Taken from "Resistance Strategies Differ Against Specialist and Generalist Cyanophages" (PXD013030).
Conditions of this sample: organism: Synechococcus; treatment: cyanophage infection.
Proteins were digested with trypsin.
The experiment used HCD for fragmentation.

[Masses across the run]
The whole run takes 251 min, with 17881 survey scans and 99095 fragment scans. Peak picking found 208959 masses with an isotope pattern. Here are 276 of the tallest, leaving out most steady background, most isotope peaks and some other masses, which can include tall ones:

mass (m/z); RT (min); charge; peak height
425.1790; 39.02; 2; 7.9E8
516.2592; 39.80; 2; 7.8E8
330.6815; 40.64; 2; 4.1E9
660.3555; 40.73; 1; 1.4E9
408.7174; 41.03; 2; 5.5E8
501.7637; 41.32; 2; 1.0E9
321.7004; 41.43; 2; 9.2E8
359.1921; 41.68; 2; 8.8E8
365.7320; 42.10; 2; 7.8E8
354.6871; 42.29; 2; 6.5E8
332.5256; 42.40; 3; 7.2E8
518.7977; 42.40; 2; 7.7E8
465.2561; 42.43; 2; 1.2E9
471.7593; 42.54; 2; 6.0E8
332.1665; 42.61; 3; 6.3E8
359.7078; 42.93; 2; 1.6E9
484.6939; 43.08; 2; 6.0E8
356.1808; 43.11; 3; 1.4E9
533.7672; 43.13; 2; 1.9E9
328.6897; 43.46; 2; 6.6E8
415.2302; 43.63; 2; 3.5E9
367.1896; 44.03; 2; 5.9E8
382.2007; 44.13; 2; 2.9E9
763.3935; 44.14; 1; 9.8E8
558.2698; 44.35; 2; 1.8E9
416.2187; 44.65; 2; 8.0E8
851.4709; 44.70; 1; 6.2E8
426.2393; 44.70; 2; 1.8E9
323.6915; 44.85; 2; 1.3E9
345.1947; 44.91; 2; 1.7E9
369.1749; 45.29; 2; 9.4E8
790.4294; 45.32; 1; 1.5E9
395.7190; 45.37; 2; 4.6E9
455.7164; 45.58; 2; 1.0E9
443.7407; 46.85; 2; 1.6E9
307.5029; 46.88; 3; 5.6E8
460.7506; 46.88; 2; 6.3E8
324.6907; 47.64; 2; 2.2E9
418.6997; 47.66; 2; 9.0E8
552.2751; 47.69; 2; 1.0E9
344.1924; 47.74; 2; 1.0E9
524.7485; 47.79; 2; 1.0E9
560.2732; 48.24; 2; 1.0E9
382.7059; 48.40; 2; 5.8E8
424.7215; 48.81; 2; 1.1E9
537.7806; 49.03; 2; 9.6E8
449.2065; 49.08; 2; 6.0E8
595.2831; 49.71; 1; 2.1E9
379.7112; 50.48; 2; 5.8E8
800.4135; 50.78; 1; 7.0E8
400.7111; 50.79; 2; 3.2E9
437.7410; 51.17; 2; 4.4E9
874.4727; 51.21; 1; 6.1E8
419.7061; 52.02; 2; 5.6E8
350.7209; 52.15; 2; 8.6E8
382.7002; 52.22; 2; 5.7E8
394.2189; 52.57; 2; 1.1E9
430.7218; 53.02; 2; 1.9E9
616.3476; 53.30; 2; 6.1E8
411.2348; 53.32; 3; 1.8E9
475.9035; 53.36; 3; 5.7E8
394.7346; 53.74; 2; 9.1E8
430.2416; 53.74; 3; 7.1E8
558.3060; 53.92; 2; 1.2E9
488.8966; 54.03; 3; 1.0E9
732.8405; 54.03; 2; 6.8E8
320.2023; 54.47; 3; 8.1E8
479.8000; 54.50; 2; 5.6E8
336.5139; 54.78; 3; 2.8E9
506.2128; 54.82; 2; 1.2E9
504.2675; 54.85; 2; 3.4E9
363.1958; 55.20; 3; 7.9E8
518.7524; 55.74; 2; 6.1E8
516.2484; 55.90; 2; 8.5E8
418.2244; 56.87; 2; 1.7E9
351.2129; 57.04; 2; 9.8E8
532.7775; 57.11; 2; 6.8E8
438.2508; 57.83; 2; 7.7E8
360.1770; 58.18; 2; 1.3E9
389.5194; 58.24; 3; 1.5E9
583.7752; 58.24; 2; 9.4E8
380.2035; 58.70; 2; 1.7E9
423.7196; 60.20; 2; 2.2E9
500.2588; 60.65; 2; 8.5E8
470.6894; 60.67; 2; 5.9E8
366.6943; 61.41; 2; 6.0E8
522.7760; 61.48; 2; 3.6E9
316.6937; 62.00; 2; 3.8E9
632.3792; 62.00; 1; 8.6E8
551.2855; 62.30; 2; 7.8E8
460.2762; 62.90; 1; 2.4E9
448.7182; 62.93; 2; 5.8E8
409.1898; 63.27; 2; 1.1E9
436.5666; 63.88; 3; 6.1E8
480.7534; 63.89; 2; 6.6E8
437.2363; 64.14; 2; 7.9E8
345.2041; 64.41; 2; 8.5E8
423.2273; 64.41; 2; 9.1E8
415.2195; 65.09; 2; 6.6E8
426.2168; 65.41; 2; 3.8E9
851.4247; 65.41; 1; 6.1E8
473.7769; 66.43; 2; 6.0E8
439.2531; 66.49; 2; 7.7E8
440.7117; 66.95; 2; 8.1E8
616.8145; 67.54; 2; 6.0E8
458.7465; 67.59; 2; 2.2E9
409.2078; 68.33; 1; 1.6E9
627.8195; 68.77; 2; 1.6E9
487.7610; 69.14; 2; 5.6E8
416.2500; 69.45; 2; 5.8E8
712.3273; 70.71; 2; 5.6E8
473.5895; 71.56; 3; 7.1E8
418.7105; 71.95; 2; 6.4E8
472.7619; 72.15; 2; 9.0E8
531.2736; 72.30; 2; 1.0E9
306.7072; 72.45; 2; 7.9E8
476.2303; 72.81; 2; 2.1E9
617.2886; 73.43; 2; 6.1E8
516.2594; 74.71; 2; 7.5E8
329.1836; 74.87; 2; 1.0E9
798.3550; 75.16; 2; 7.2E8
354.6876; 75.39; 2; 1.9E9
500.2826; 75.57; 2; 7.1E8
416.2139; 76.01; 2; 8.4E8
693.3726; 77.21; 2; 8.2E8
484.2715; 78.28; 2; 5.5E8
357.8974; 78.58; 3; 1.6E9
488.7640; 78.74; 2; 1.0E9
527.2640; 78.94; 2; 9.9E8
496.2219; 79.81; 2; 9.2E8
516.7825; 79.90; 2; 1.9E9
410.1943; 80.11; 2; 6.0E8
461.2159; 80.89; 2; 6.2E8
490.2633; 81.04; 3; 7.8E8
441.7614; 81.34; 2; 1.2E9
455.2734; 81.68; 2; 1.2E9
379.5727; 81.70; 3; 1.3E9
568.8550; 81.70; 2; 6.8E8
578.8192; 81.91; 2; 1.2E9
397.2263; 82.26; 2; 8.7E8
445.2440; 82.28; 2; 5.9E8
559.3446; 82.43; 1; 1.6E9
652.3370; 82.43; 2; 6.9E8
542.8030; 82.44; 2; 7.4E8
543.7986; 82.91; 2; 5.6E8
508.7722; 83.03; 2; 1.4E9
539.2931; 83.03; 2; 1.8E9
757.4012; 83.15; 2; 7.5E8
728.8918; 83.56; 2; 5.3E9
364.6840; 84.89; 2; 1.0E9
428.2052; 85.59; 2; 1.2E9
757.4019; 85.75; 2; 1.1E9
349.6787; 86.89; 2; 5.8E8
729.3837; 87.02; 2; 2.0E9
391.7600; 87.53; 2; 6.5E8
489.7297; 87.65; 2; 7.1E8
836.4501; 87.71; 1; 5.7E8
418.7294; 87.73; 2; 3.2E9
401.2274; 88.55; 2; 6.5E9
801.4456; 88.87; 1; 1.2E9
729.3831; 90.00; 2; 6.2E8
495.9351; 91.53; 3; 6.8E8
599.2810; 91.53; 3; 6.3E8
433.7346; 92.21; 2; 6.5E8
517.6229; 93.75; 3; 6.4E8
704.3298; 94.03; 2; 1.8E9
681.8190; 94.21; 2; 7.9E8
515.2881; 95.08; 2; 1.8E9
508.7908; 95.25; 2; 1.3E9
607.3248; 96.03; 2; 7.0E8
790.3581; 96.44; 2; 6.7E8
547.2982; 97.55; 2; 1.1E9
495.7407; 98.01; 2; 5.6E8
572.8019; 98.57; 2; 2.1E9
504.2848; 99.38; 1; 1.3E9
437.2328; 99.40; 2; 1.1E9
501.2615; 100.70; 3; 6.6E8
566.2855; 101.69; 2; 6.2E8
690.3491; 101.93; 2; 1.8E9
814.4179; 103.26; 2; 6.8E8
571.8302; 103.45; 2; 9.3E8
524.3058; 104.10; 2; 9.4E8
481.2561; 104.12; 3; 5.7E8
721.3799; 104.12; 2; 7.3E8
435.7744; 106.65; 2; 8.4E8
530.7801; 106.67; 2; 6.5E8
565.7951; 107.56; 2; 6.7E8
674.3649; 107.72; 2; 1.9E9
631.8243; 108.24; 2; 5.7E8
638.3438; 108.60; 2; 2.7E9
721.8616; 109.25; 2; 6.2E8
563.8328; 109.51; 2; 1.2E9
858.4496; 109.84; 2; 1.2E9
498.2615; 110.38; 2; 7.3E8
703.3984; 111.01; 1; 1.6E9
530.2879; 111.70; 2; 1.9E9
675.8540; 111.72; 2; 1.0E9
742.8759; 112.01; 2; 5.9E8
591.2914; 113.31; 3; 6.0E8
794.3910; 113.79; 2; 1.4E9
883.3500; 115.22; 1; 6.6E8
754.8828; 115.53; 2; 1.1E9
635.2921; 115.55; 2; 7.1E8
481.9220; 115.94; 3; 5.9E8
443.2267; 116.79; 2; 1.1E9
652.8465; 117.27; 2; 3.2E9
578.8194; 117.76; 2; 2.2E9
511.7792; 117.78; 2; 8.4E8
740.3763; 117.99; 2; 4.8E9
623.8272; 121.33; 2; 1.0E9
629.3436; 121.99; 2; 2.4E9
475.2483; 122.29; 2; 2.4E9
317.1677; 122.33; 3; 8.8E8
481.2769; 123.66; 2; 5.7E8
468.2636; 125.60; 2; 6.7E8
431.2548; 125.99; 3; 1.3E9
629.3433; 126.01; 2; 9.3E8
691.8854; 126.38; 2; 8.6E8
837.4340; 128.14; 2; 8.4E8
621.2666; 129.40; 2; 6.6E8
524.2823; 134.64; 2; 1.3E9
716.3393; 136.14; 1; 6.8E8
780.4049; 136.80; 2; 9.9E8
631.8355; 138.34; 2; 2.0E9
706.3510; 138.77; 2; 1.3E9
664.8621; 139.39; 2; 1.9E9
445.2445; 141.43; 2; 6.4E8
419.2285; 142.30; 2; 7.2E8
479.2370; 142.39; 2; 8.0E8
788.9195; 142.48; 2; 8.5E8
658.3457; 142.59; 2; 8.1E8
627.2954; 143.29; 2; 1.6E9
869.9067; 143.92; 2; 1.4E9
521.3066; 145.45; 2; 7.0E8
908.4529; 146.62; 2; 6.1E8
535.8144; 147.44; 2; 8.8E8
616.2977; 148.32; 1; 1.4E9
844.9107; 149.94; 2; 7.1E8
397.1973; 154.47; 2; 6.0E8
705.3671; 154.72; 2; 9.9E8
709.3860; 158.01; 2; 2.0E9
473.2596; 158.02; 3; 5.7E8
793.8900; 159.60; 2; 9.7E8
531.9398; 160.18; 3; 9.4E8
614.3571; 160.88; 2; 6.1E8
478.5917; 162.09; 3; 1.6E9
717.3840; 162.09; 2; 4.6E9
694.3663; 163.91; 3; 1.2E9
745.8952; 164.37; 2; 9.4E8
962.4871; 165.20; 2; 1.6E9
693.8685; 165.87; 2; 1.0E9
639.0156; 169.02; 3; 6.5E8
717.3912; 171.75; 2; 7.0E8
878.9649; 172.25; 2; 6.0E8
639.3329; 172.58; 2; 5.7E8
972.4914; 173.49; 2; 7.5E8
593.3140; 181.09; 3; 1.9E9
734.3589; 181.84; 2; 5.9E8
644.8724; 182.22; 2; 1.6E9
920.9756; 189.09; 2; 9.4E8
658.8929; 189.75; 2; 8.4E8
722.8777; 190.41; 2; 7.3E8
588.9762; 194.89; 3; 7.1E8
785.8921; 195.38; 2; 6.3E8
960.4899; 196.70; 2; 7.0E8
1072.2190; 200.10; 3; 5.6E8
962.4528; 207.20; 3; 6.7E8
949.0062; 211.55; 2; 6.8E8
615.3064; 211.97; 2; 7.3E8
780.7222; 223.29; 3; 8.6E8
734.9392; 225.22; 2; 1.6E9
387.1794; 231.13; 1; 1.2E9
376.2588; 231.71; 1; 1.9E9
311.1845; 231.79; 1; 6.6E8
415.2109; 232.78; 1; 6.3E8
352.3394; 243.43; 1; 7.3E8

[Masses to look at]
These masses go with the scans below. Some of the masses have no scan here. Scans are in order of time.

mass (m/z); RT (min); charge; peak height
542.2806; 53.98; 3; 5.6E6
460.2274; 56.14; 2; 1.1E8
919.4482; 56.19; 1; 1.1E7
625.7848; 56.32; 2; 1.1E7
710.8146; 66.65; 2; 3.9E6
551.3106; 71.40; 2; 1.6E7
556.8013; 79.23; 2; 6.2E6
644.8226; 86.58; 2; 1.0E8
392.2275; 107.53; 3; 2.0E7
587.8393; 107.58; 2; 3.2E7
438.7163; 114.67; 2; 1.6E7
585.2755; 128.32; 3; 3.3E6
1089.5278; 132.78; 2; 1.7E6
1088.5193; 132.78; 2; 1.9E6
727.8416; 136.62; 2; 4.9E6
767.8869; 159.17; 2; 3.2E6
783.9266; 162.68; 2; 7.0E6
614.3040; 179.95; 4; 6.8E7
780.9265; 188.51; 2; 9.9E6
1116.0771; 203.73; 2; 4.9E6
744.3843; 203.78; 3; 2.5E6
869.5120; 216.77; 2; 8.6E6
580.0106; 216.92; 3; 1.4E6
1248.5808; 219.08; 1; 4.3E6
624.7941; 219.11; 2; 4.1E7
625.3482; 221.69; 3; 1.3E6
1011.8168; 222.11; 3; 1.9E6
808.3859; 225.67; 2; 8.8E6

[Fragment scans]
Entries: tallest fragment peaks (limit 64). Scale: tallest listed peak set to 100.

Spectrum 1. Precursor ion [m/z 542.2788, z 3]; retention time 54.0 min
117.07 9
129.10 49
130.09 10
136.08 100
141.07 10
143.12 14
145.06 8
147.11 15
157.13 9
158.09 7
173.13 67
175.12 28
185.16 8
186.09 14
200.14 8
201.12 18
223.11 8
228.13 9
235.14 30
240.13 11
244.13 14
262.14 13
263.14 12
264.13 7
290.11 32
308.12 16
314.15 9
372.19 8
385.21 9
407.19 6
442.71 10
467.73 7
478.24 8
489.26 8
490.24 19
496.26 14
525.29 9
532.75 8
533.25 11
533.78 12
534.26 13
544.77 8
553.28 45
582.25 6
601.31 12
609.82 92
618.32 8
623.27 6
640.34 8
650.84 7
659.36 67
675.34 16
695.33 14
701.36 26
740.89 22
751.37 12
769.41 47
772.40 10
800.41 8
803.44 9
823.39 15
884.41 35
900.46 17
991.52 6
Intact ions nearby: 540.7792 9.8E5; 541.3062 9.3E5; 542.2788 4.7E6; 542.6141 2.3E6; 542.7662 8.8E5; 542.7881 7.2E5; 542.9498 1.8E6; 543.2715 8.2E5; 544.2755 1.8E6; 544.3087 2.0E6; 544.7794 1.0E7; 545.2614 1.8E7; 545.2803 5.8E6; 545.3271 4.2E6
Peptide call: GSYVLNSTKGEK[Carbamidomethyl]ER
Estimated probability: 40%
Other contenders: GSYVLNSTKGE[Carbamidomethyl]KER, probability 15%; GSYVLNSTKGEKE[Carbamidomethyl]R, probability 15%; something unlisted, probability 30%
Labelled peaks for the leading candidate: {"136.08": "imm Y", "609.82": "y10(2+)", "659.36": "y11(2+)", "553.28": "y9(2+)", "290.11": "b3-18", "235.14": "YV-28 internal", "175.12": "y1", "740.89": "y12(2+)", "675.34": "y5", "308.12": "b3", "496.26": "y8(2+)", "263.14": "YV internal", "601.31": "y10-17(2+)", "228.13": "LN internal", "117.07": "a2", "803.44": "y6", "618.32": "y4", "145.06": "b2", "200.14": "LN-28 internal", "372.19": "GEK[Carbamidomethyl] internal", "544.77": "y9-17(2+)", "158.09": "y1-17", "650.84": "y11-17(2+)", "407.19": "b4", "991.52": "y8"}

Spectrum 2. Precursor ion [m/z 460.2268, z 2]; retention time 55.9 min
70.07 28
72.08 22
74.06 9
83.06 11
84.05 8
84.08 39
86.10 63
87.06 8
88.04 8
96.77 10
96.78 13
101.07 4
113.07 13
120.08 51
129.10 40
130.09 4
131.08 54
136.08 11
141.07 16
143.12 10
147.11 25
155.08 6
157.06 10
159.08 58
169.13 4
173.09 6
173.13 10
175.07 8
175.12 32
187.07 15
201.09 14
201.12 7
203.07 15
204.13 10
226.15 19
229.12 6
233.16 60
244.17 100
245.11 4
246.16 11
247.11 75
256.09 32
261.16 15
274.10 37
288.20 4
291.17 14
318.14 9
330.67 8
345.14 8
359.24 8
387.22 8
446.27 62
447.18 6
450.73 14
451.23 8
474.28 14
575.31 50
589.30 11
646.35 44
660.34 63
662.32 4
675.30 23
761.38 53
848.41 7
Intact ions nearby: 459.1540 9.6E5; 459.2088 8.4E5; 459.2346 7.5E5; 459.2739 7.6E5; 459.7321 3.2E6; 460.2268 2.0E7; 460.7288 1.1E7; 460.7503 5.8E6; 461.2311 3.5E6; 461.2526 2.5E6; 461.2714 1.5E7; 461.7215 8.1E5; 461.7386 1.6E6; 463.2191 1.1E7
Peptide call: ASDAESLAR
Estimated probability: 99%
Labelled peaks: {"86.10": "imm L/I", "446.27": "y4", "159.08": "b2", "131.08": "a2", "761.38": "y7", "575.31": "y5", "646.35": "y6", "274.10": "b3", "175.12": "y1", "256.09": "b3-18", "141.07": "b2-18", "246.16": "y2", "359.24": "y3", "451.23": "prec-18(2+)", "84.05": "imm E-18", "345.14": "b4", "88.04": "imm D", "848.41": "y8"}

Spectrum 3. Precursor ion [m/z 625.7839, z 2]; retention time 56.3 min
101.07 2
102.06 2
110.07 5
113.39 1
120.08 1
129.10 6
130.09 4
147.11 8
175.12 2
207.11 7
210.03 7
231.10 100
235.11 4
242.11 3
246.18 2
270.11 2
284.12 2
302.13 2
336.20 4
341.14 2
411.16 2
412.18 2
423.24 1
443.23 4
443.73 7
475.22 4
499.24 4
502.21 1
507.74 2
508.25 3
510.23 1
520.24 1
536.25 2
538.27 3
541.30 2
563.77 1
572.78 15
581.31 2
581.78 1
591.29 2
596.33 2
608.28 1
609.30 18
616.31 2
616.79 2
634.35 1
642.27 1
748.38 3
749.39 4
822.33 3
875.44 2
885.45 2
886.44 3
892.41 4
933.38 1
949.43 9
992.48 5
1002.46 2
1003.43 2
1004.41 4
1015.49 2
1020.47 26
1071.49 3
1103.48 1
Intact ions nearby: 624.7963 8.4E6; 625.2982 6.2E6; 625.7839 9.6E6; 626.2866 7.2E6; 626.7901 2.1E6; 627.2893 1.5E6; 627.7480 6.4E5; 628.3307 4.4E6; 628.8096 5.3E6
Peptide call: VVHSDAPGEGAPD
Estimated probability: 99%
Labelled peaks: {"231.10": "y2", "1020.47": "b11", "609.30": "b6", "949.43": "b10", "110.07": "imm H", "992.48": "a11", "475.22": "b10(2+)", "336.20": "b3", "892.41": "b9", "538.27": "b5", "1002.46": "b11-18", "581.31": "a6", "302.13": "y3", "411.16": "HSDA internal", "341.14": "y4-18", "591.29": "b6-18", "102.06": "imm E", "412.18": "PGEGA internal", "284.12": "y3-18", "642.27": "y7", "423.24": "b4"}

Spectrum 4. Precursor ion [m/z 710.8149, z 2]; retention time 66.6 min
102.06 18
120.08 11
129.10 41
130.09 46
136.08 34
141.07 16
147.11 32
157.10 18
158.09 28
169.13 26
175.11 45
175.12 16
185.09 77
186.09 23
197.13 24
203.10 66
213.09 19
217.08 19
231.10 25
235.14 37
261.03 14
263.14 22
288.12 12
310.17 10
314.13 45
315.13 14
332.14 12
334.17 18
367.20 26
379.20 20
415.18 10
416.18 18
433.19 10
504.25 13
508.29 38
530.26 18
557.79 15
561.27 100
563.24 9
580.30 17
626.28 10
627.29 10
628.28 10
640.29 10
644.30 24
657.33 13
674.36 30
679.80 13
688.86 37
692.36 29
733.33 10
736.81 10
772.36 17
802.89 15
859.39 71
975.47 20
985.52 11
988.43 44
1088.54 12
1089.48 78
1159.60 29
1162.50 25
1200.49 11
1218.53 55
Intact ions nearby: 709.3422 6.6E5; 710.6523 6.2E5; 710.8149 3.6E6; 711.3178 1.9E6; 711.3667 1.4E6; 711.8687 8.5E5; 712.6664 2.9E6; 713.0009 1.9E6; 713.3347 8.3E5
Peptide call: TTETESQNYGYK
Estimated probability: 99%
Labelled peaks: {"1089.48": "y9", "185.09": "b2-18", "859.39": "y7", "203.10": "b2", "1218.53": "y10", "130.09": "y1-17", "175.11": "a2", "314.13": "b3-18", "988.43": "y8", "129.10": "y1-18", "136.08": "imm Y", "147.11": "y1", "367.20": "y3", "231.10": "TE internal", "644.30": "y5", "213.09": "TE-18 internal", "217.08": "ES internal", "102.06": "imm E", "530.26": "y4", "772.36": "y6", "332.14": "b3", "415.18": "b4-18", "310.17": "y2"}

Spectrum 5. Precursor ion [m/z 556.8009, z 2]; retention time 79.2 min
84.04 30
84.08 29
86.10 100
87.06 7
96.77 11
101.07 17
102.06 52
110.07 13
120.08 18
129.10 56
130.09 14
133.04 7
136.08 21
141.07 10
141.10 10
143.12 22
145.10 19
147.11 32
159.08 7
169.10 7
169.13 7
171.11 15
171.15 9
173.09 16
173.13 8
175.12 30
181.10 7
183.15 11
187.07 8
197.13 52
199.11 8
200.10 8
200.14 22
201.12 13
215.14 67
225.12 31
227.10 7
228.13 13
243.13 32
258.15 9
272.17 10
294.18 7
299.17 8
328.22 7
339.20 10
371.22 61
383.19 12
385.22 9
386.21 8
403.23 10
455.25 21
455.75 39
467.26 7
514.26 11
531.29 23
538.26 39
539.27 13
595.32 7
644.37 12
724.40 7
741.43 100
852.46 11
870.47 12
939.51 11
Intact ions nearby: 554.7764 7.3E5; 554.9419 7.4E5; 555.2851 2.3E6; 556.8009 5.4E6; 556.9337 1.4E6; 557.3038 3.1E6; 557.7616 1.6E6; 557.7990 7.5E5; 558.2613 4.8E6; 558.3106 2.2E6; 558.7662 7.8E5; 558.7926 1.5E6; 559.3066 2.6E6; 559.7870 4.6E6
Peptide call: ELEPLQQQK
Estimated probability: 99%
Labelled peaks: {"741.43": "y6", "86.10": "imm L/I", "215.14": "a2", "371.22": "y6(2+)", "129.10": "y1-18", "102.06": "a1", "147.11": "y1", "243.13": "b2", "225.12": "b2-18", "84.04": "imm E-18", "84.08": "imm K-17", "531.29": "y4", "101.07": "imm Q", "130.09": "y1-17", "870.47": "y7", "644.37": "y5", "852.46": "y7-18", "514.26": "y4-17", "403.23": "y3", "339.20": "PLQ internal", "258.15": "y2-17", "385.22": "y3-18", "386.21": "y3-17", "199.11": "EP-28 internal", "724.40": "y6-17", "227.10": "EP internal", "467.26": "PLQQ internal", "595.32": "PLQQQ internal"}

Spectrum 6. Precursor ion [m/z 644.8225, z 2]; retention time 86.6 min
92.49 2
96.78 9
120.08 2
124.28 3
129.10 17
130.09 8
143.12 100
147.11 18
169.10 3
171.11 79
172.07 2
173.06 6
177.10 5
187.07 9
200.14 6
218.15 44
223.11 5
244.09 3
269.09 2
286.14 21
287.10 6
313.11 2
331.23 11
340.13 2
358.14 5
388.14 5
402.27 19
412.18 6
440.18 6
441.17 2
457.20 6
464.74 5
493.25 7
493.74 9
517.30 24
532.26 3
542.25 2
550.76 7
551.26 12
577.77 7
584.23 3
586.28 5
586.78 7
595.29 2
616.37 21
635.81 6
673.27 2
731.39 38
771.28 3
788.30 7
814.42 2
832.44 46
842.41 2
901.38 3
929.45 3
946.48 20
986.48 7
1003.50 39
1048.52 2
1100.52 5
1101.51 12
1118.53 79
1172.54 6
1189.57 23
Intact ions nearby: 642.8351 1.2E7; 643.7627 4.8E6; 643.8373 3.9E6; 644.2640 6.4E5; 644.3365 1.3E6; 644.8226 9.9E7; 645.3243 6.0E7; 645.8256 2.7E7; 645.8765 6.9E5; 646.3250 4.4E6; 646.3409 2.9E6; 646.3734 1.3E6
Peptide call: VADGNTDVDAIAK
Estimated probability: 99%
Labelled peaks: {"143.12": "a2", "171.11": "b2", "1118.53": "y11", "832.44": "y8", "218.15": "y2", "1003.50": "y10", "731.39": "y7", "517.30": "y5", "1189.57": "y12", "616.37": "y6", "286.14": "b3", "946.48": "y9", "402.27": "y4", "147.11": "y1", "129.10": "y1-18", "1101.51": "y11-17", "551.26": "y11-17(2+)", "331.23": "y3", "493.74": "y10-17(2+)", "187.07": "AD internal", "130.09": "y1-17", "586.78": "y12-17(2+)", "493.25": "y10-18(2+)", "550.76": "y11-18(2+)", "986.48": "y10-17", "287.10": "DGN internal", "173.06": "DG internal", "457.20": "b5", "200.14": "y2-18", "1172.54": "y12-17", "440.18": "b5-17", "388.14": "DGNT internal", "586.28": "y12-18(2+)", "1100.52": "y11-18", "358.14": "ADGN internal", "464.74": "y9-18(2+)", "244.09": "ADG internal", "929.45": "y9-17", "673.27": "b7", "814.42": "y8-18", "595.29": "y12(2+)", "172.07": "GN internal"}

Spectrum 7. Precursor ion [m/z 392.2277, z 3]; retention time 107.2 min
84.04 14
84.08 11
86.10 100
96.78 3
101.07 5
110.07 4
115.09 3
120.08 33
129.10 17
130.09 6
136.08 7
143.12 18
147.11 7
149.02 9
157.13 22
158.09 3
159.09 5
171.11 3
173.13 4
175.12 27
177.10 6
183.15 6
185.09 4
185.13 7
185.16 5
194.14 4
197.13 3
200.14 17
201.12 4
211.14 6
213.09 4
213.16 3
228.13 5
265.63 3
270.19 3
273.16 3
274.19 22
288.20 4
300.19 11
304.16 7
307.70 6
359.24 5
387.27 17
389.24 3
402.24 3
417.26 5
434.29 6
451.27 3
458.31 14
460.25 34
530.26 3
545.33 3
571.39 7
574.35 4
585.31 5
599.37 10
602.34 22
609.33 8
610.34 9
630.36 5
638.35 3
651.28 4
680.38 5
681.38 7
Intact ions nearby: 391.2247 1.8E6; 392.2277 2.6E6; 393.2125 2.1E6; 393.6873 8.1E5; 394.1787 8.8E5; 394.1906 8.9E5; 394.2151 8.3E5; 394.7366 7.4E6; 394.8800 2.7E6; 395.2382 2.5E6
Peptide call: RIFQGIGVER
Estimated probability: 99%
Labelled peaks: {"86.10": "imm L/I", "460.25": "y4", "120.08": "imm F", "175.12": "y1", "602.34": "b5", "143.12": "GI-28 internal", "84.04": "imm E-18", "304.16": "y2", "101.07": "imm Q", "630.36": "y6", "585.31": "b5-17", "228.13": "GIG internal", "417.26": "b3", "574.35": "a5", "158.09": "y1-17", "171.11": "GI internal", "273.16": "b4(2+)", "270.19": "b2"}

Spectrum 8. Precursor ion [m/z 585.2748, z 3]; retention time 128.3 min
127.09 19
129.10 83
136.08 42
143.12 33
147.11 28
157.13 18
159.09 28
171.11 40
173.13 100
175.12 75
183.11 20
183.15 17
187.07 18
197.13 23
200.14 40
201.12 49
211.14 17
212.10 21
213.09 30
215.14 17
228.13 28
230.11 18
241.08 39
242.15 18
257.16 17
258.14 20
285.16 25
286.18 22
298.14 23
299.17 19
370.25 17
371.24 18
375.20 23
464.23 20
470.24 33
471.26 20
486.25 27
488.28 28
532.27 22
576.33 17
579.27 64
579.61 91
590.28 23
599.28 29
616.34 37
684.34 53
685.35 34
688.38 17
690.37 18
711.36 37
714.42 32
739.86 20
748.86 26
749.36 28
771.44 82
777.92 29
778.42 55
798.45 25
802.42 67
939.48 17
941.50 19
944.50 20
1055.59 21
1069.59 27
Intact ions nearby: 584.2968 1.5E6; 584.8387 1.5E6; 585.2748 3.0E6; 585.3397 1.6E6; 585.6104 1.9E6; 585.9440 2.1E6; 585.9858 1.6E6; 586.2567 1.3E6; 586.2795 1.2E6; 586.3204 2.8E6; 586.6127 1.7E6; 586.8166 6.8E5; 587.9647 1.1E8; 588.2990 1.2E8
Peptide call: QEEGLEEHWQIAER
Estimated probability: 99%
Labelled peaks: {"579.61": "prec-17(3+)", "175.12": "y1", "802.42": "y6", "579.27": "prec-18(3+)", "684.34": "y11(2+)", "241.08": "b2-17", "616.34": "y5", "470.24": "y7(2+)", "599.28": "y9(2+)", "159.09": "imm W", "749.36": "y12(2+) iso1", "488.28": "y4", "748.86": "y12(2+)", "375.20": "y3", "590.28": "y9-18(2+)", "739.86": "y12-18(2+)", "230.11": "a2", "939.48": "y7"}

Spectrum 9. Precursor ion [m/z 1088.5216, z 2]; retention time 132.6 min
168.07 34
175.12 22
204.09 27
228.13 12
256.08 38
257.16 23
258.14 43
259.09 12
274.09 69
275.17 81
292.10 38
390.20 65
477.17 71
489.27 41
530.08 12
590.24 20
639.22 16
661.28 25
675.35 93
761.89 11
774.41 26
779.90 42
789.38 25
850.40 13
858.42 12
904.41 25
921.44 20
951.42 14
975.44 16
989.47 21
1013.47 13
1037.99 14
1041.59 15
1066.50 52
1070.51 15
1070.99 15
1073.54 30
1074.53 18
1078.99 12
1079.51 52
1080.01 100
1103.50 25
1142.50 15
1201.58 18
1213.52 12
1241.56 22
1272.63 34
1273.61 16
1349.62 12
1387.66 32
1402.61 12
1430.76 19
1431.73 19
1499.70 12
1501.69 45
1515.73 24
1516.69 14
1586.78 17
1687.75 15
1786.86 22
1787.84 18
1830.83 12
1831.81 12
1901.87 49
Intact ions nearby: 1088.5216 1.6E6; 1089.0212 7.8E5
Peptide call: TPFDEAKDAQGNQVWVDQK
Estimated probability: 99%
Labelled peaks: {"1080.01": "prec-17(2+)", "675.35": "y5", "275.17": "y2", "390.20": "y3", "1079.51": "prec-18(2+)", "1901.87": "b17", "1501.69": "b14", "258.14": "y2-17", "489.27": "y4", "1272.63": "y11", "1387.66": "y12", "1073.54": "y9", "774.41": "y6", "904.41": "b8", "661.28": "b6", "789.38": "b7", "1103.50": "b10", "1515.73": "y13", "257.16": "y2-18", "1786.86": "b16", "989.47": "y17(2+)", "590.24": "b5", "1201.58": "y10", "1586.78": "y14", "975.44": "b9", "1687.75": "b15", "1142.50": "b11-18", "951.42": "b17(2+)", "1037.99": "y18(2+)", "858.42": "y15(2+)", "1402.61": "b13", "1830.83": "y16", "228.13": "QV internal"}

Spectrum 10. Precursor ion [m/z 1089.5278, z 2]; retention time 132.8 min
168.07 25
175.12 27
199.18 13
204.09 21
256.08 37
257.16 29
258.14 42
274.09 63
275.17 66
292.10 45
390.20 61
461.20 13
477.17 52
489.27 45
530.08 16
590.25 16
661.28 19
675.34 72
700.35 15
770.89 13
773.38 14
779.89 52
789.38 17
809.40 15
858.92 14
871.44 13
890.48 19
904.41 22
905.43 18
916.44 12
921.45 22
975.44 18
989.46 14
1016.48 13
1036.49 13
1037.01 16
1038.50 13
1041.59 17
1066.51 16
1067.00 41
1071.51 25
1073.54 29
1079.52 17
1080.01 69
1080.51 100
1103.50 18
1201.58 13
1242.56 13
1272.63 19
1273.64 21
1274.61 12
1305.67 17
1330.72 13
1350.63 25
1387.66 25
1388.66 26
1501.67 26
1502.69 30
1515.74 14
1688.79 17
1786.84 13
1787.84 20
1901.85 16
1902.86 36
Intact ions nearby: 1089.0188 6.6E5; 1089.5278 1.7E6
Peptide call: TPFDEAKDAQGNQVWVDQK picked at isotope +2
Estimated probability: 99%
Labelled peaks: {"1080.51": "prec-17(2+) iso1", "675.34": "y5", "1080.01": "prec-17(2+)", "275.17": "y2", "390.20": "y3", "489.27": "y4", "258.14": "y2-17", "1902.86": "b17 iso1", "1502.69": "b14 iso1", "257.16": "y2-18", "1073.54": "y9", "1501.67": "b14", "1388.66": "y12 iso1", "1387.66": "y12", "904.41": "b8", "1273.64": "y11 iso1", "1787.84": "b16 iso1", "661.28": "b6", "1272.63": "y11", "1103.50": "b10", "975.44": "b9", "789.38": "b7", "1079.52": "prec-18(2+)", "590.25": "b5", "1901.85": "b17", "989.46": "y17(2+)", "1515.74": "y13", "1786.84": "b16", "461.20": "b4", "1201.58": "y10"}

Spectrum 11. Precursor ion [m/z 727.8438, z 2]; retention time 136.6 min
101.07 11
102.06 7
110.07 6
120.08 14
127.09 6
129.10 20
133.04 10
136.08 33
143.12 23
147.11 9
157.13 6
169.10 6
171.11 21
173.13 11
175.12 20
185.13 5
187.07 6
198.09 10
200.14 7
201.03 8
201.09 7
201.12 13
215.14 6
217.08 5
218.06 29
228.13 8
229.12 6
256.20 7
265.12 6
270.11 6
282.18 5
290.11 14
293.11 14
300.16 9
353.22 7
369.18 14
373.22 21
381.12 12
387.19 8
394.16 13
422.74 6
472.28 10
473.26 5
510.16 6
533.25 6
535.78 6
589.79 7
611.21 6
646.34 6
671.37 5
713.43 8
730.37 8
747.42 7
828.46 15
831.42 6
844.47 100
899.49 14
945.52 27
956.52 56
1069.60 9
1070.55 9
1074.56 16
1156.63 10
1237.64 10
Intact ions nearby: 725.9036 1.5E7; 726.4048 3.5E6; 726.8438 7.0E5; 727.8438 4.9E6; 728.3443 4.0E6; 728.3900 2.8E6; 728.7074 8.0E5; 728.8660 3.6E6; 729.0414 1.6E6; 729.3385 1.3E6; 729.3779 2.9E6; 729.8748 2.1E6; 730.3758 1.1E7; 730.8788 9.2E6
Peptide call: GC[Carbamidomethyl]YETPGGTIMLR
Estimated probability: 99%
Labelled peaks: {"844.47": "y8", "136.08": "imm Y", "218.06": "b2", "945.52": "y9", "175.12": "y1", "1074.56": "y10", "394.16": "YET internal", "381.12": "b3", "133.04": "imm C(cam)", "747.42": "y7", "102.06": "imm E", "611.21": "b5", "510.16": "b4", "422.74": "y8(2+)", "473.26": "y9(2+)"}

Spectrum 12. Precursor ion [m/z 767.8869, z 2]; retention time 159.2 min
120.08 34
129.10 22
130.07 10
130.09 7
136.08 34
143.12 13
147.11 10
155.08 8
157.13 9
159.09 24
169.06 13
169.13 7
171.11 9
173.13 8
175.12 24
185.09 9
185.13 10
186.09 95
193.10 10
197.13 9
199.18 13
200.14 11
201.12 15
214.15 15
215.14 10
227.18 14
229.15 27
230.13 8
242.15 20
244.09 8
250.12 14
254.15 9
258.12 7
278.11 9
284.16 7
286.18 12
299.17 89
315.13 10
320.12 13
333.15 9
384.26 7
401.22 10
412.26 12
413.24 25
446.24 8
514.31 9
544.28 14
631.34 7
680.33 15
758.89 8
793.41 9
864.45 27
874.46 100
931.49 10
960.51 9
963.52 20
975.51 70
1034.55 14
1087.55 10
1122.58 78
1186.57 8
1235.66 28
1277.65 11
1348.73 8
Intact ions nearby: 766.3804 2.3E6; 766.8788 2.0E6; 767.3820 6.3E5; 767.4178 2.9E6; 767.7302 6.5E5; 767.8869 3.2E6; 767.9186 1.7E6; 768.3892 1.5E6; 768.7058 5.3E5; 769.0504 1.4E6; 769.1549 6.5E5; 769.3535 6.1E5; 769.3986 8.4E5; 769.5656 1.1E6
Peptide call: WADQAVAITMVDSK
Estimated probability: 90%
Labelled peaks: {"864.45": "y8", "159.09": "imm W", "129.10": "y1-18", "963.52": "y9", "680.33": "y6", "1034.55": "y10", "1277.65": "y12", "147.11": "y1", "793.41": "y7", "1186.57": "b11", "230.13": "a2", "258.12": "b2", "130.09": "y1-17"}

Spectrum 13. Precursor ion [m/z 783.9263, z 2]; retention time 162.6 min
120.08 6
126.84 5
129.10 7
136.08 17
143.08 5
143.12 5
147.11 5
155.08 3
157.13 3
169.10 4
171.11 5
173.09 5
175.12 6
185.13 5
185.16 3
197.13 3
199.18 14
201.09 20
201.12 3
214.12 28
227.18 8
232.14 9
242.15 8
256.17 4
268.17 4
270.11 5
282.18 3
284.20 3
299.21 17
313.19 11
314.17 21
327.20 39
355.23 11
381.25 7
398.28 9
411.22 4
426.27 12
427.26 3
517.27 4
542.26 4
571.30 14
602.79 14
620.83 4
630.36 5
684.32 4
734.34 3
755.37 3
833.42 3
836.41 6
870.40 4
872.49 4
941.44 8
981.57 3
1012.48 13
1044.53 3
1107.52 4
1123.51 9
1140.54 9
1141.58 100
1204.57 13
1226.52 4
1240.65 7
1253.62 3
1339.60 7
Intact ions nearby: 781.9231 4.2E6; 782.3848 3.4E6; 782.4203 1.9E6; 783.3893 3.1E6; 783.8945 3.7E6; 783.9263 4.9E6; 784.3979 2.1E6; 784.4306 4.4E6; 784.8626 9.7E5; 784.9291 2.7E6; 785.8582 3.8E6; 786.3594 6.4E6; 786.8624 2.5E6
Peptide call: AAALVPGDELIAVDGR
Estimated probability: 99%
Labelled peaks: {"1141.58": "y11", "327.20": "b4", "214.12": "b3", "299.21": "a4", "199.18": "LI-28 internal", "571.30": "y11(2+)", "426.27": "b5", "355.23": "AALV internal", "398.28": "a5", "232.14": "y2", "227.18": "LI internal", "1240.65": "y12", "381.25": "ALVP internal", "175.12": "y1", "143.12": "AV-28 internal", "143.08": "b2", "171.11": "AV internal", "630.36": "y6", "270.11": "PGD internal", "185.13": "AL internal", "256.17": "AAL internal", "517.27": "y5", "620.83": "y12(2+)", "872.49": "y8", "155.08": "PG internal", "157.13": "AL-28 internal", "1044.53": "y10", "284.20": "ALV internal", "197.13": "VP internal"}

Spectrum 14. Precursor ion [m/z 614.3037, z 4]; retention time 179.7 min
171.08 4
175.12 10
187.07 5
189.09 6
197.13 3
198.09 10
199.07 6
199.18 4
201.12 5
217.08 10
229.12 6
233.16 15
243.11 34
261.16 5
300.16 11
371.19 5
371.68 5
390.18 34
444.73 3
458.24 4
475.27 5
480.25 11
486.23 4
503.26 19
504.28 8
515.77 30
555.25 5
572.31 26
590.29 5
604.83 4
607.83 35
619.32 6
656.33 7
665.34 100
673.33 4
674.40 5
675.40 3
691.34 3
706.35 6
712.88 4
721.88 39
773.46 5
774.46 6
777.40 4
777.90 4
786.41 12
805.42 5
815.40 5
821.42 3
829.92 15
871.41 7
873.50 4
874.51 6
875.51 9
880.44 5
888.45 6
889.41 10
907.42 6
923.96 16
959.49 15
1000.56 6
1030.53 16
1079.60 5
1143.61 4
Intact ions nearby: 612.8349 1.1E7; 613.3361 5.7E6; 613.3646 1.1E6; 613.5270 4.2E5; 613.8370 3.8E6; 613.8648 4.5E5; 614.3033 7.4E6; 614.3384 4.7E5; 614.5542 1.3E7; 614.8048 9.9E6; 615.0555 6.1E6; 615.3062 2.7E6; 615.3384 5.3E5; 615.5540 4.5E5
Peptide call: unknown

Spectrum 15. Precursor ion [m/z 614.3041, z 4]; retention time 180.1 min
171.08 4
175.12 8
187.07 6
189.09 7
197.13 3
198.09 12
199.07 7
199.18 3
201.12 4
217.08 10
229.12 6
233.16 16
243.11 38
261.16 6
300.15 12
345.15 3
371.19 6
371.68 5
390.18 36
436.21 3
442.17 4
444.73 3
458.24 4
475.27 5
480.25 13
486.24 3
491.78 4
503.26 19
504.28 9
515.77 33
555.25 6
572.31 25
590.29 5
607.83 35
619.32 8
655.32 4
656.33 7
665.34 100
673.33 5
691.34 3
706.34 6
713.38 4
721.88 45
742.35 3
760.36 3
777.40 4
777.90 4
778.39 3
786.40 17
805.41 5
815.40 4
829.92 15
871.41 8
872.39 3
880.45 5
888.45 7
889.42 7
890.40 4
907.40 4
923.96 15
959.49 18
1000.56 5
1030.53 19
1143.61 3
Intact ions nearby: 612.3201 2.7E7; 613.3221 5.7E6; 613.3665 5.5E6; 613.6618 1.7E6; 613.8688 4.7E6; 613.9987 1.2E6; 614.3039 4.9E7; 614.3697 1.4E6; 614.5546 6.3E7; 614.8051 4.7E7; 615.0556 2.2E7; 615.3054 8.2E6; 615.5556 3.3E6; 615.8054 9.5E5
Peptide call: ADALSAP[Oxidation]VFALQEAFAWRM[Oxidation]GDR
Estimated probability: 25%
Other contenders: ADALSAP[Oxidation]VFALQEAFAW[Oxidation]RMGDR, probability 5%; something unlisted, probability 70%
Labelled peaks for the leading candidate: {"959.49": "b10", "175.12": "y1", "889.42": "y7-18", "888.45": "b9", "371.19": "b4", "187.07": "b2", "890.40": "y7-17"}

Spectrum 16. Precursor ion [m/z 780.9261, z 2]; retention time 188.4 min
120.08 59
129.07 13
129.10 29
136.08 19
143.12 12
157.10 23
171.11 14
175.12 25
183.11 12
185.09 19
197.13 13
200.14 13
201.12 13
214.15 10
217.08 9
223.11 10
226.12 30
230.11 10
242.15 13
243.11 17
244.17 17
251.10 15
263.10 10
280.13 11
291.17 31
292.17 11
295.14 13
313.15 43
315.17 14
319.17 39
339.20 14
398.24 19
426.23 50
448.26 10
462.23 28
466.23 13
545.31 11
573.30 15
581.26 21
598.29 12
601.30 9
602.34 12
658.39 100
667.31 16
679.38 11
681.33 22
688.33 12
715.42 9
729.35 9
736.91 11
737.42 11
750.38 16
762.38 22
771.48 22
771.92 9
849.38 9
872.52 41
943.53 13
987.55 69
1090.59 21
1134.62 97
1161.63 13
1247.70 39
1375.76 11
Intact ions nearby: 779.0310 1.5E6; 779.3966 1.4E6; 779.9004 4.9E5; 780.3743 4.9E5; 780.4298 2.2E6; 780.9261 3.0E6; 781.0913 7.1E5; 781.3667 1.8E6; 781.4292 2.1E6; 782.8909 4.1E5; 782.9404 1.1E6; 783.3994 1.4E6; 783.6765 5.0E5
Peptide call: IGTQAFEVIGVMAPK
Estimated probability: 99%
Labelled peaks: {"120.08": "imm F", "129.10": "y1-18", "1090.59": "y10", "244.17": "y2", "171.11": "b2", "1161.63": "y11", "943.53": "y9", "602.34": "y6", "143.12": "a2", "545.31": "y5", "771.92": "prec-18(2+)", "601.30": "b6-17", "729.35": "b7-18"}

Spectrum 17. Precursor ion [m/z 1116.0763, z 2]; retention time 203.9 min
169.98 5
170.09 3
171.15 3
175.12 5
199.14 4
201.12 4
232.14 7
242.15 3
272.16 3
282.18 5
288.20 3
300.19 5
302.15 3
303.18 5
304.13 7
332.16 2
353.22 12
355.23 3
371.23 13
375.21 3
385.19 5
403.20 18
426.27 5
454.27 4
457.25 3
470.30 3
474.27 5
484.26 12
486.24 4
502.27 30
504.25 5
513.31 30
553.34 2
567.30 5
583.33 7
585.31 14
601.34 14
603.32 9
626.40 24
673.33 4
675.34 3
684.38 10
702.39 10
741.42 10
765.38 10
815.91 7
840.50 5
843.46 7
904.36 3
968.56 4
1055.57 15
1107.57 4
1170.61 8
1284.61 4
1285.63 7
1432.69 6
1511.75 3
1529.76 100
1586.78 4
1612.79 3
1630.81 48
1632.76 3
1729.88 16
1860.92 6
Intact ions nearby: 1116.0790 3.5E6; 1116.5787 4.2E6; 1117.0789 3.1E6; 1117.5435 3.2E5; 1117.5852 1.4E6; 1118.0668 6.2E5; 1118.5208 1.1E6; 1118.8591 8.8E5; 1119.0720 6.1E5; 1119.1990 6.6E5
Peptide call: VVTAMVTPFDDSGAVDLPLAGR
Estimated probability: 99%
Labelled peaks: {"1529.76": "y15", "1630.81": "y16", "513.31": "y5", "502.27": "b5", "626.40": "y6", "403.20": "VTAM internal", "1729.88": "y17", "601.34": "b6", "371.23": "b4", "353.22": "b4-18", "484.26": "b5-18", "702.39": "b7", "741.42": "y7", "765.38": "y15(2+)", "684.38": "b7-18", "1170.61": "y12", "815.91": "y16(2+)", "232.14": "y2", "583.33": "b6-18", "304.13": "TAM internal", "1285.63": "y13", "1432.69": "y14", "1860.92": "y18", "474.27": "a5", "840.50": "y8", "175.12": "y1", "282.18": "b3-18", "300.19": "b3", "303.18": "y3", "199.14": "b2", "968.56": "y10", "1107.57": "prec-17(2+)", "201.12": "VT internal", "242.15": "LAG internal", "1612.79": "y16-18", "171.15": "a2", "272.16": "VTA internal", "302.15": "AMV internal", "1511.75": "y15-18", "332.16": "MVT internal"}

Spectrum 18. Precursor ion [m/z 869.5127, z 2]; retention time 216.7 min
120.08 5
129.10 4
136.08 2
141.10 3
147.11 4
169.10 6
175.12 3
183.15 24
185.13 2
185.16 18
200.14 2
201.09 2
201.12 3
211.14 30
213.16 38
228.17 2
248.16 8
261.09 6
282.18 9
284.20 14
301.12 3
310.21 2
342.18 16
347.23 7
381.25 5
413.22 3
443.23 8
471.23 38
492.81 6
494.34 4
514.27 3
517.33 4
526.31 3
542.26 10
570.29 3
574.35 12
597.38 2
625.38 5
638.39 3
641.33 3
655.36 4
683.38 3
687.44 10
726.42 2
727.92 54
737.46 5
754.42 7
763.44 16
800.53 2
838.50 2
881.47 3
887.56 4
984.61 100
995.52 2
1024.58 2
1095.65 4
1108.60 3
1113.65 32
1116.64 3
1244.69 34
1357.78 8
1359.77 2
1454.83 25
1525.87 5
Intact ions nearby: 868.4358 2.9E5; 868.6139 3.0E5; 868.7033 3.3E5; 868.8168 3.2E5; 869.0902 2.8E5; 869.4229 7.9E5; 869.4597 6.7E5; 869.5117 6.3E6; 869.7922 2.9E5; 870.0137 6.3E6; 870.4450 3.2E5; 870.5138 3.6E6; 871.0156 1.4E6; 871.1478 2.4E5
Peptide call: VLAPLMEPSILGGIVTK
Estimated probability: 99%
Labelled peaks: {"984.61": "y10", "727.92": "y14(2+)", "213.16": "b2", "471.23": "PLME internal", "1244.69": "y12", "1113.65": "y11", "211.14": "PL internal", "1454.83": "y14", "183.15": "PL-28 internal", "185.16": "a2", "763.44": "y15(2+)", "342.18": "PLM internal", "284.20": "b3", "574.35": "y6", "687.44": "y7", "282.18": "LAP internal", "1357.78": "y13", "248.16": "y2", "754.42": "b7", "347.23": "y3", "261.09": "ME internal", "169.10": "AP internal", "492.81": "y10(2+)", "1525.87": "y15", "381.25": "b4", "625.38": "b6", "494.34": "b5", "147.11": "y1", "129.10": "y1-18", "517.33": "y5", "887.56": "y9", "413.22": "APLM internal", "141.10": "AP-28 internal", "201.12": "SI internal", "726.42": "a7", "800.53": "y8", "185.13": "LA internal", "597.38": "a6"}

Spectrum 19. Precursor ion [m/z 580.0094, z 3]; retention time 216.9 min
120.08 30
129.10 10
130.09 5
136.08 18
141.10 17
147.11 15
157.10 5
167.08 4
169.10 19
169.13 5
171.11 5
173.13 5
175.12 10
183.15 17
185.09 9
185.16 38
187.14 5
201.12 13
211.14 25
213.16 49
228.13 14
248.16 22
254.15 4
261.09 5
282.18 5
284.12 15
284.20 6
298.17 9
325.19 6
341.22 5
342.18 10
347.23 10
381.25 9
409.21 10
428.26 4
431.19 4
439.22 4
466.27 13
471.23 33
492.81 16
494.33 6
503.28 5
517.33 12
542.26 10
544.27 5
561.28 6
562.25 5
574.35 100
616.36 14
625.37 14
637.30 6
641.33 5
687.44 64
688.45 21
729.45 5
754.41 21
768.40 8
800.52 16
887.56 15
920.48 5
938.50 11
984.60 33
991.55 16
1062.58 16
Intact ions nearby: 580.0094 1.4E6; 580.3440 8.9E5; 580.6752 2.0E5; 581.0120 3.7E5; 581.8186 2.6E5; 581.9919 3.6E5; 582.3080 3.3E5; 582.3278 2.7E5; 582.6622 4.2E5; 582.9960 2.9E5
The same neutral mass as scan 18, at another charge and at about the same time. The peaks in common include scan 18's y3, y5, y6, y7, y8, y9, y10 and y10(2+).
Peptide call: VLAPLMEPSILGGIVTK
Estimated probability: 99%
Labelled peaks: {"574.35": "y6", "687.44": "y7", "213.16": "b2", "185.16": "a2", "471.23": "PLME internal", "984.60": "y10", "211.14": "PL internal", "248.16": "y2", "754.41": "b7", "169.10": "AP internal", "141.10": "AP-28 internal", "183.15": "PL-28 internal", "492.81": "y10(2+)", "800.52": "y8", "887.56": "y9", "147.11": "y1", "228.13": "LGG internal", "625.37": "b6", "201.12": "SI internal", "517.33": "y5", "938.50": "b9", "347.23": "y3", "129.10": "y1-18", "342.18": "PLM internal", "185.09": "PS internal", "298.17": "PSI internal", "381.25": "b4", "284.20": "b3", "494.33": "b5", "130.09": "y1-17", "341.22": "ILGG internal", "171.11": "LG internal", "173.13": "SI-28 internal", "282.18": "LAP internal", "157.10": "PS-28 internal", "261.09": "ME internal", "167.08": "PS-18 internal"}

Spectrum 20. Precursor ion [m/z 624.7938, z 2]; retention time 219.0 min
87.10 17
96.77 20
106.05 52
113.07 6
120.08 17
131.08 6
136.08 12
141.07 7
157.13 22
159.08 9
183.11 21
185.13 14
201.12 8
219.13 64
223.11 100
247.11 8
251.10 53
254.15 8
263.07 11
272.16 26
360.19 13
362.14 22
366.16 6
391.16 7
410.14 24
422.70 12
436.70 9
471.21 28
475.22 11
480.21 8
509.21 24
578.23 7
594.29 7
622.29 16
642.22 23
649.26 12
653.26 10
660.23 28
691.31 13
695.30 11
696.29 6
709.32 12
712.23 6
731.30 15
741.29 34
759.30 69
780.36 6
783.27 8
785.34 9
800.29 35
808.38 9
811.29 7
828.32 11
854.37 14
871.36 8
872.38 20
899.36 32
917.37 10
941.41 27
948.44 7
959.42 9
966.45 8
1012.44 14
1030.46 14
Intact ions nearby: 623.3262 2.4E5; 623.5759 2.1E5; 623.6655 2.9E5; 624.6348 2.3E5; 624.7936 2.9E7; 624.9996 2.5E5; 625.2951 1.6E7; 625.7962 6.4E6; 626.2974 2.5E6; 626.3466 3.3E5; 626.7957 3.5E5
Peptide call: SYFDM[Oxidation]VISAIS
Estimated probability: 99%
Labelled peaks: {"223.11": "a2", "759.30": "b6", "219.13": "y2", "251.10": "b2", "106.05": "y1", "741.29": "b6-18", "660.23": "b5", "941.41": "b8-18", "272.16": "y3-18", "410.14": "FDM[Oxidation] internal", "509.21": "FDM[Oxidation]V internal", "642.22": "b5-18", "157.13": "AI-28 internal", "362.14": "DM[Oxidation]V internal", "872.38": "b7", "120.08": "imm F", "731.30": "a6", "185.13": "AI internal", "1030.46": "b9", "1012.44": "b9-18", "854.37": "b7-18", "360.19": "M[Oxidation]VI internal", "136.08": "imm Y", "475.22": "DM[Oxidation]VI internal", "695.30": "b6-64", "263.07": "DM[Oxidation] internal", "159.08": "SA internal", "808.38": "b7-64", "959.42": "b8", "247.11": "M[Oxidation]V internal", "201.12": "y2-18", "141.07": "SA-18 internal", "131.08": "SA-28 internal"}

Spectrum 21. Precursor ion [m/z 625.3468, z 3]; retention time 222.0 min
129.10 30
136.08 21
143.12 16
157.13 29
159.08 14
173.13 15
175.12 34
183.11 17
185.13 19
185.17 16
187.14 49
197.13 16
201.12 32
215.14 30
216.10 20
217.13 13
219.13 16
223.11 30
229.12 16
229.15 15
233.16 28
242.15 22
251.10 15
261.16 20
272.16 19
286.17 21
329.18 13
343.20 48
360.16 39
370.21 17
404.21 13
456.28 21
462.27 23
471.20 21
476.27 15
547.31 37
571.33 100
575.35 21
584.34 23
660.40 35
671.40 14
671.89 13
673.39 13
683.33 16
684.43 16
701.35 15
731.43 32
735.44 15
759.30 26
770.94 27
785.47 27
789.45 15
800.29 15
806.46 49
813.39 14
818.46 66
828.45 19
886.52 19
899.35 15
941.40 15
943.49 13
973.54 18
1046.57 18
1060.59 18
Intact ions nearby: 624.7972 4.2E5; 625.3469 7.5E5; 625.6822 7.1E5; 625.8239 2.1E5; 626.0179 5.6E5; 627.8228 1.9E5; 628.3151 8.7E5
Peptide call: TIQIQPFDISALASIEK
Estimated probability: 99%
Labelled peaks: {"818.46": "y8", "187.14": "a2", "343.20": "b3", "360.16": "PFD internal", "547.31": "y5", "660.40": "y6", "731.43": "y7", "215.14": "b2", "129.10": "y1-18", "584.34": "b5", "456.28": "b4", "272.16": "ISA internal", "1046.57": "y10", "370.21": "QIQ internal", "197.13": "b2-18", "476.27": "y4", "943.49": "b8"}

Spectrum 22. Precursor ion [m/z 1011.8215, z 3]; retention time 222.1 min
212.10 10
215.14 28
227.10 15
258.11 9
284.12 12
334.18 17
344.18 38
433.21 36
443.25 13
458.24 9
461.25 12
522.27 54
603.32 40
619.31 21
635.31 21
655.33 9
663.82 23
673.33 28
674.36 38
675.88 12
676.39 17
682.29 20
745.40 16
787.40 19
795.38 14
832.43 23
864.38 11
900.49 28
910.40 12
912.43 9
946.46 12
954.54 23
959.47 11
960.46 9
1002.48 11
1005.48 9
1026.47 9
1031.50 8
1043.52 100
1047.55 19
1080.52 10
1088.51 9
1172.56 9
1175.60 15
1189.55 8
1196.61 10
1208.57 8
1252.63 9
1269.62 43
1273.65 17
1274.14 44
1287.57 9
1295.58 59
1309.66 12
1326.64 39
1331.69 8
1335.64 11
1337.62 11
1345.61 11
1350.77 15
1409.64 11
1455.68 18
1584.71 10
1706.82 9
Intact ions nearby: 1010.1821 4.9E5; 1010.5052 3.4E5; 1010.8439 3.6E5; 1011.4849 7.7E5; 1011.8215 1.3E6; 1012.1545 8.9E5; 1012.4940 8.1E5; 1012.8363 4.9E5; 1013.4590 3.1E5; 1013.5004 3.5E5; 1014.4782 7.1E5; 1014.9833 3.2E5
Peptide call: YGILGDPALFQC[Carbamidomethyl]LEEGPEPNSAAGLGNSR picked at isotope +1
Estimated probability: 99%
Labelled peaks: {"1043.52": "y11", "522.27": "y11(2+)", "1269.62": "y13", "603.32": "y6", "1326.64": "y14", "674.36": "y7", "433.21": "y4", "900.49": "b9", "832.43": "y9", "663.82": "y14(2+)", "619.31": "b6", "635.31": "y13(2+)", "787.40": "b8", "1047.55": "b10", "1455.68": "y15", "334.18": "b3", "745.40": "y8", "1175.60": "b11", "227.10": "PE internal", "946.46": "y10", "284.12": "DPA internal", "1335.64": "b12", "1584.71": "y16", "212.10": "PN internal", "1005.48": "prec-18(3+)", "1706.82": "b15", "1172.56": "y12"}

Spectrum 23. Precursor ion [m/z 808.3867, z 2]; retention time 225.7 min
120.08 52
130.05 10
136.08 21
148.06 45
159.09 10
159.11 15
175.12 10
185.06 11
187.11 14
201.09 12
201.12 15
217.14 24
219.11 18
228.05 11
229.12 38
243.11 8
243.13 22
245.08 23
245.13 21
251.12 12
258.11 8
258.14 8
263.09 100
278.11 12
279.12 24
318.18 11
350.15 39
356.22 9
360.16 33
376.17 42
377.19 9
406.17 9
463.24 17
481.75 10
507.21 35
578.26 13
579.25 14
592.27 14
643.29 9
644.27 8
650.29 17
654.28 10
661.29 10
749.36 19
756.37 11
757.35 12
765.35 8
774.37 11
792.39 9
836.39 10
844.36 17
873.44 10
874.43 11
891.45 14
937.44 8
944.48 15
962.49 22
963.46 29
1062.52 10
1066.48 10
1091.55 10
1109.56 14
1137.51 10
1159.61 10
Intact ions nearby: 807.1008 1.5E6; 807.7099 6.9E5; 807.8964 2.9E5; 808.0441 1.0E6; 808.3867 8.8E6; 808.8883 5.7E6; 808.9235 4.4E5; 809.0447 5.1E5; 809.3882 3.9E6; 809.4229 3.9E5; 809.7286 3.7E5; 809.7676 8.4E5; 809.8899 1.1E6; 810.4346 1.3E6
Peptide call: SVYNQSLVAFMLDE
Estimated probability: 99%
Labelled peaks: {"263.09": "y2", "120.08": "imm F", "148.06": "y1", "376.17": "y3", "350.15": "AFM internal", "229.12": "LD internal", "507.21": "y4", "360.16": "MLD internal", "217.14": "ML-28 internal", "279.12": "FM internal", "245.08": "y2-18", "962.49": "b9", "136.08": "imm Y", "245.13": "ML internal", "219.11": "AF internal", "463.24": "AFML internal", "159.11": "a2", "201.12": "SL internal", "944.48": "b9-18", "187.11": "b2", "1109.56": "b10", "592.27": "b5", "891.45": "b8", "251.12": "FM-28 internal", "278.11": "YN internal", "774.37": "b7-18", "318.18": "VAF internal", "874.43": "b8-17", "130.05": "y1-18", "1091.55": "b10-18", "873.44": "b8-18", "654.28": "y5", "661.29": "b6-18", "406.17": "YNQ internal", "792.39": "b7", "243.11": "NQ internal"}

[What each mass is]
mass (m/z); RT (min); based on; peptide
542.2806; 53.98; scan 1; GSYVLNSTKGEK[Carbamidomethyl]ER (only a guess)
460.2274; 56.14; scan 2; ASDAESLAR
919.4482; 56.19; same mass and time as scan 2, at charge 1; ASDAESLAR
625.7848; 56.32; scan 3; VVHSDAPGEGAPD
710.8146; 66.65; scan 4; TTETESQNYGYK
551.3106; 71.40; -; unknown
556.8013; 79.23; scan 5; ELEPLQQQK
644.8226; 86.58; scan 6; VADGNTDVDAIAK
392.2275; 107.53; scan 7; RIFQGIGVER
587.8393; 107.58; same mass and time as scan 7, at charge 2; RIFQGIGVER
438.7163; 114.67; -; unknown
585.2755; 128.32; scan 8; QEEGLEEHWQIAER
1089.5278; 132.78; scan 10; TPFDEAKDAQGNQVWVDQK picked at isotope +2
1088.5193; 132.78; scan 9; TPFDEAKDAQGNQVWVDQK
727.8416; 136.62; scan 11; GC[Carbamidomethyl]YETPGGTIMLR
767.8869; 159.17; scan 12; WADQAVAITMVDSK
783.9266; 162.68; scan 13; AAALVPGDELIAVDGR
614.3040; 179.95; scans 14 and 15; ADALSAP[Oxidation]VFALQEAFAWRM[Oxidation]GDR (only a guess)
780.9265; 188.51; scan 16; IGTQAFEVIGVMAPK
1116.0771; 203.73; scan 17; VVTAMVTPFDDSGAVDLPLAGR
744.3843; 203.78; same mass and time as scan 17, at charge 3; VVTAMVTPFDDSGAVDLPLAGR
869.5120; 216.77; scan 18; VLAPLMEPSILGGIVTK
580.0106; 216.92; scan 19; VLAPLMEPSILGGIVTK
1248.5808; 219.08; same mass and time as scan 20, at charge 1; SYFDM[Oxidation]VISAIS
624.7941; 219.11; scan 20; SYFDM[Oxidation]VISAIS
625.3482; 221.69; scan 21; TIQIQPFDISALASIEK
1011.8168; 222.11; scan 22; YGILGDPALFQC[Carbamidomethyl]LEEGPEPNSAAGLGNSR picked at isotope +1
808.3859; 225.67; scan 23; SVYNQSLVAFMLDE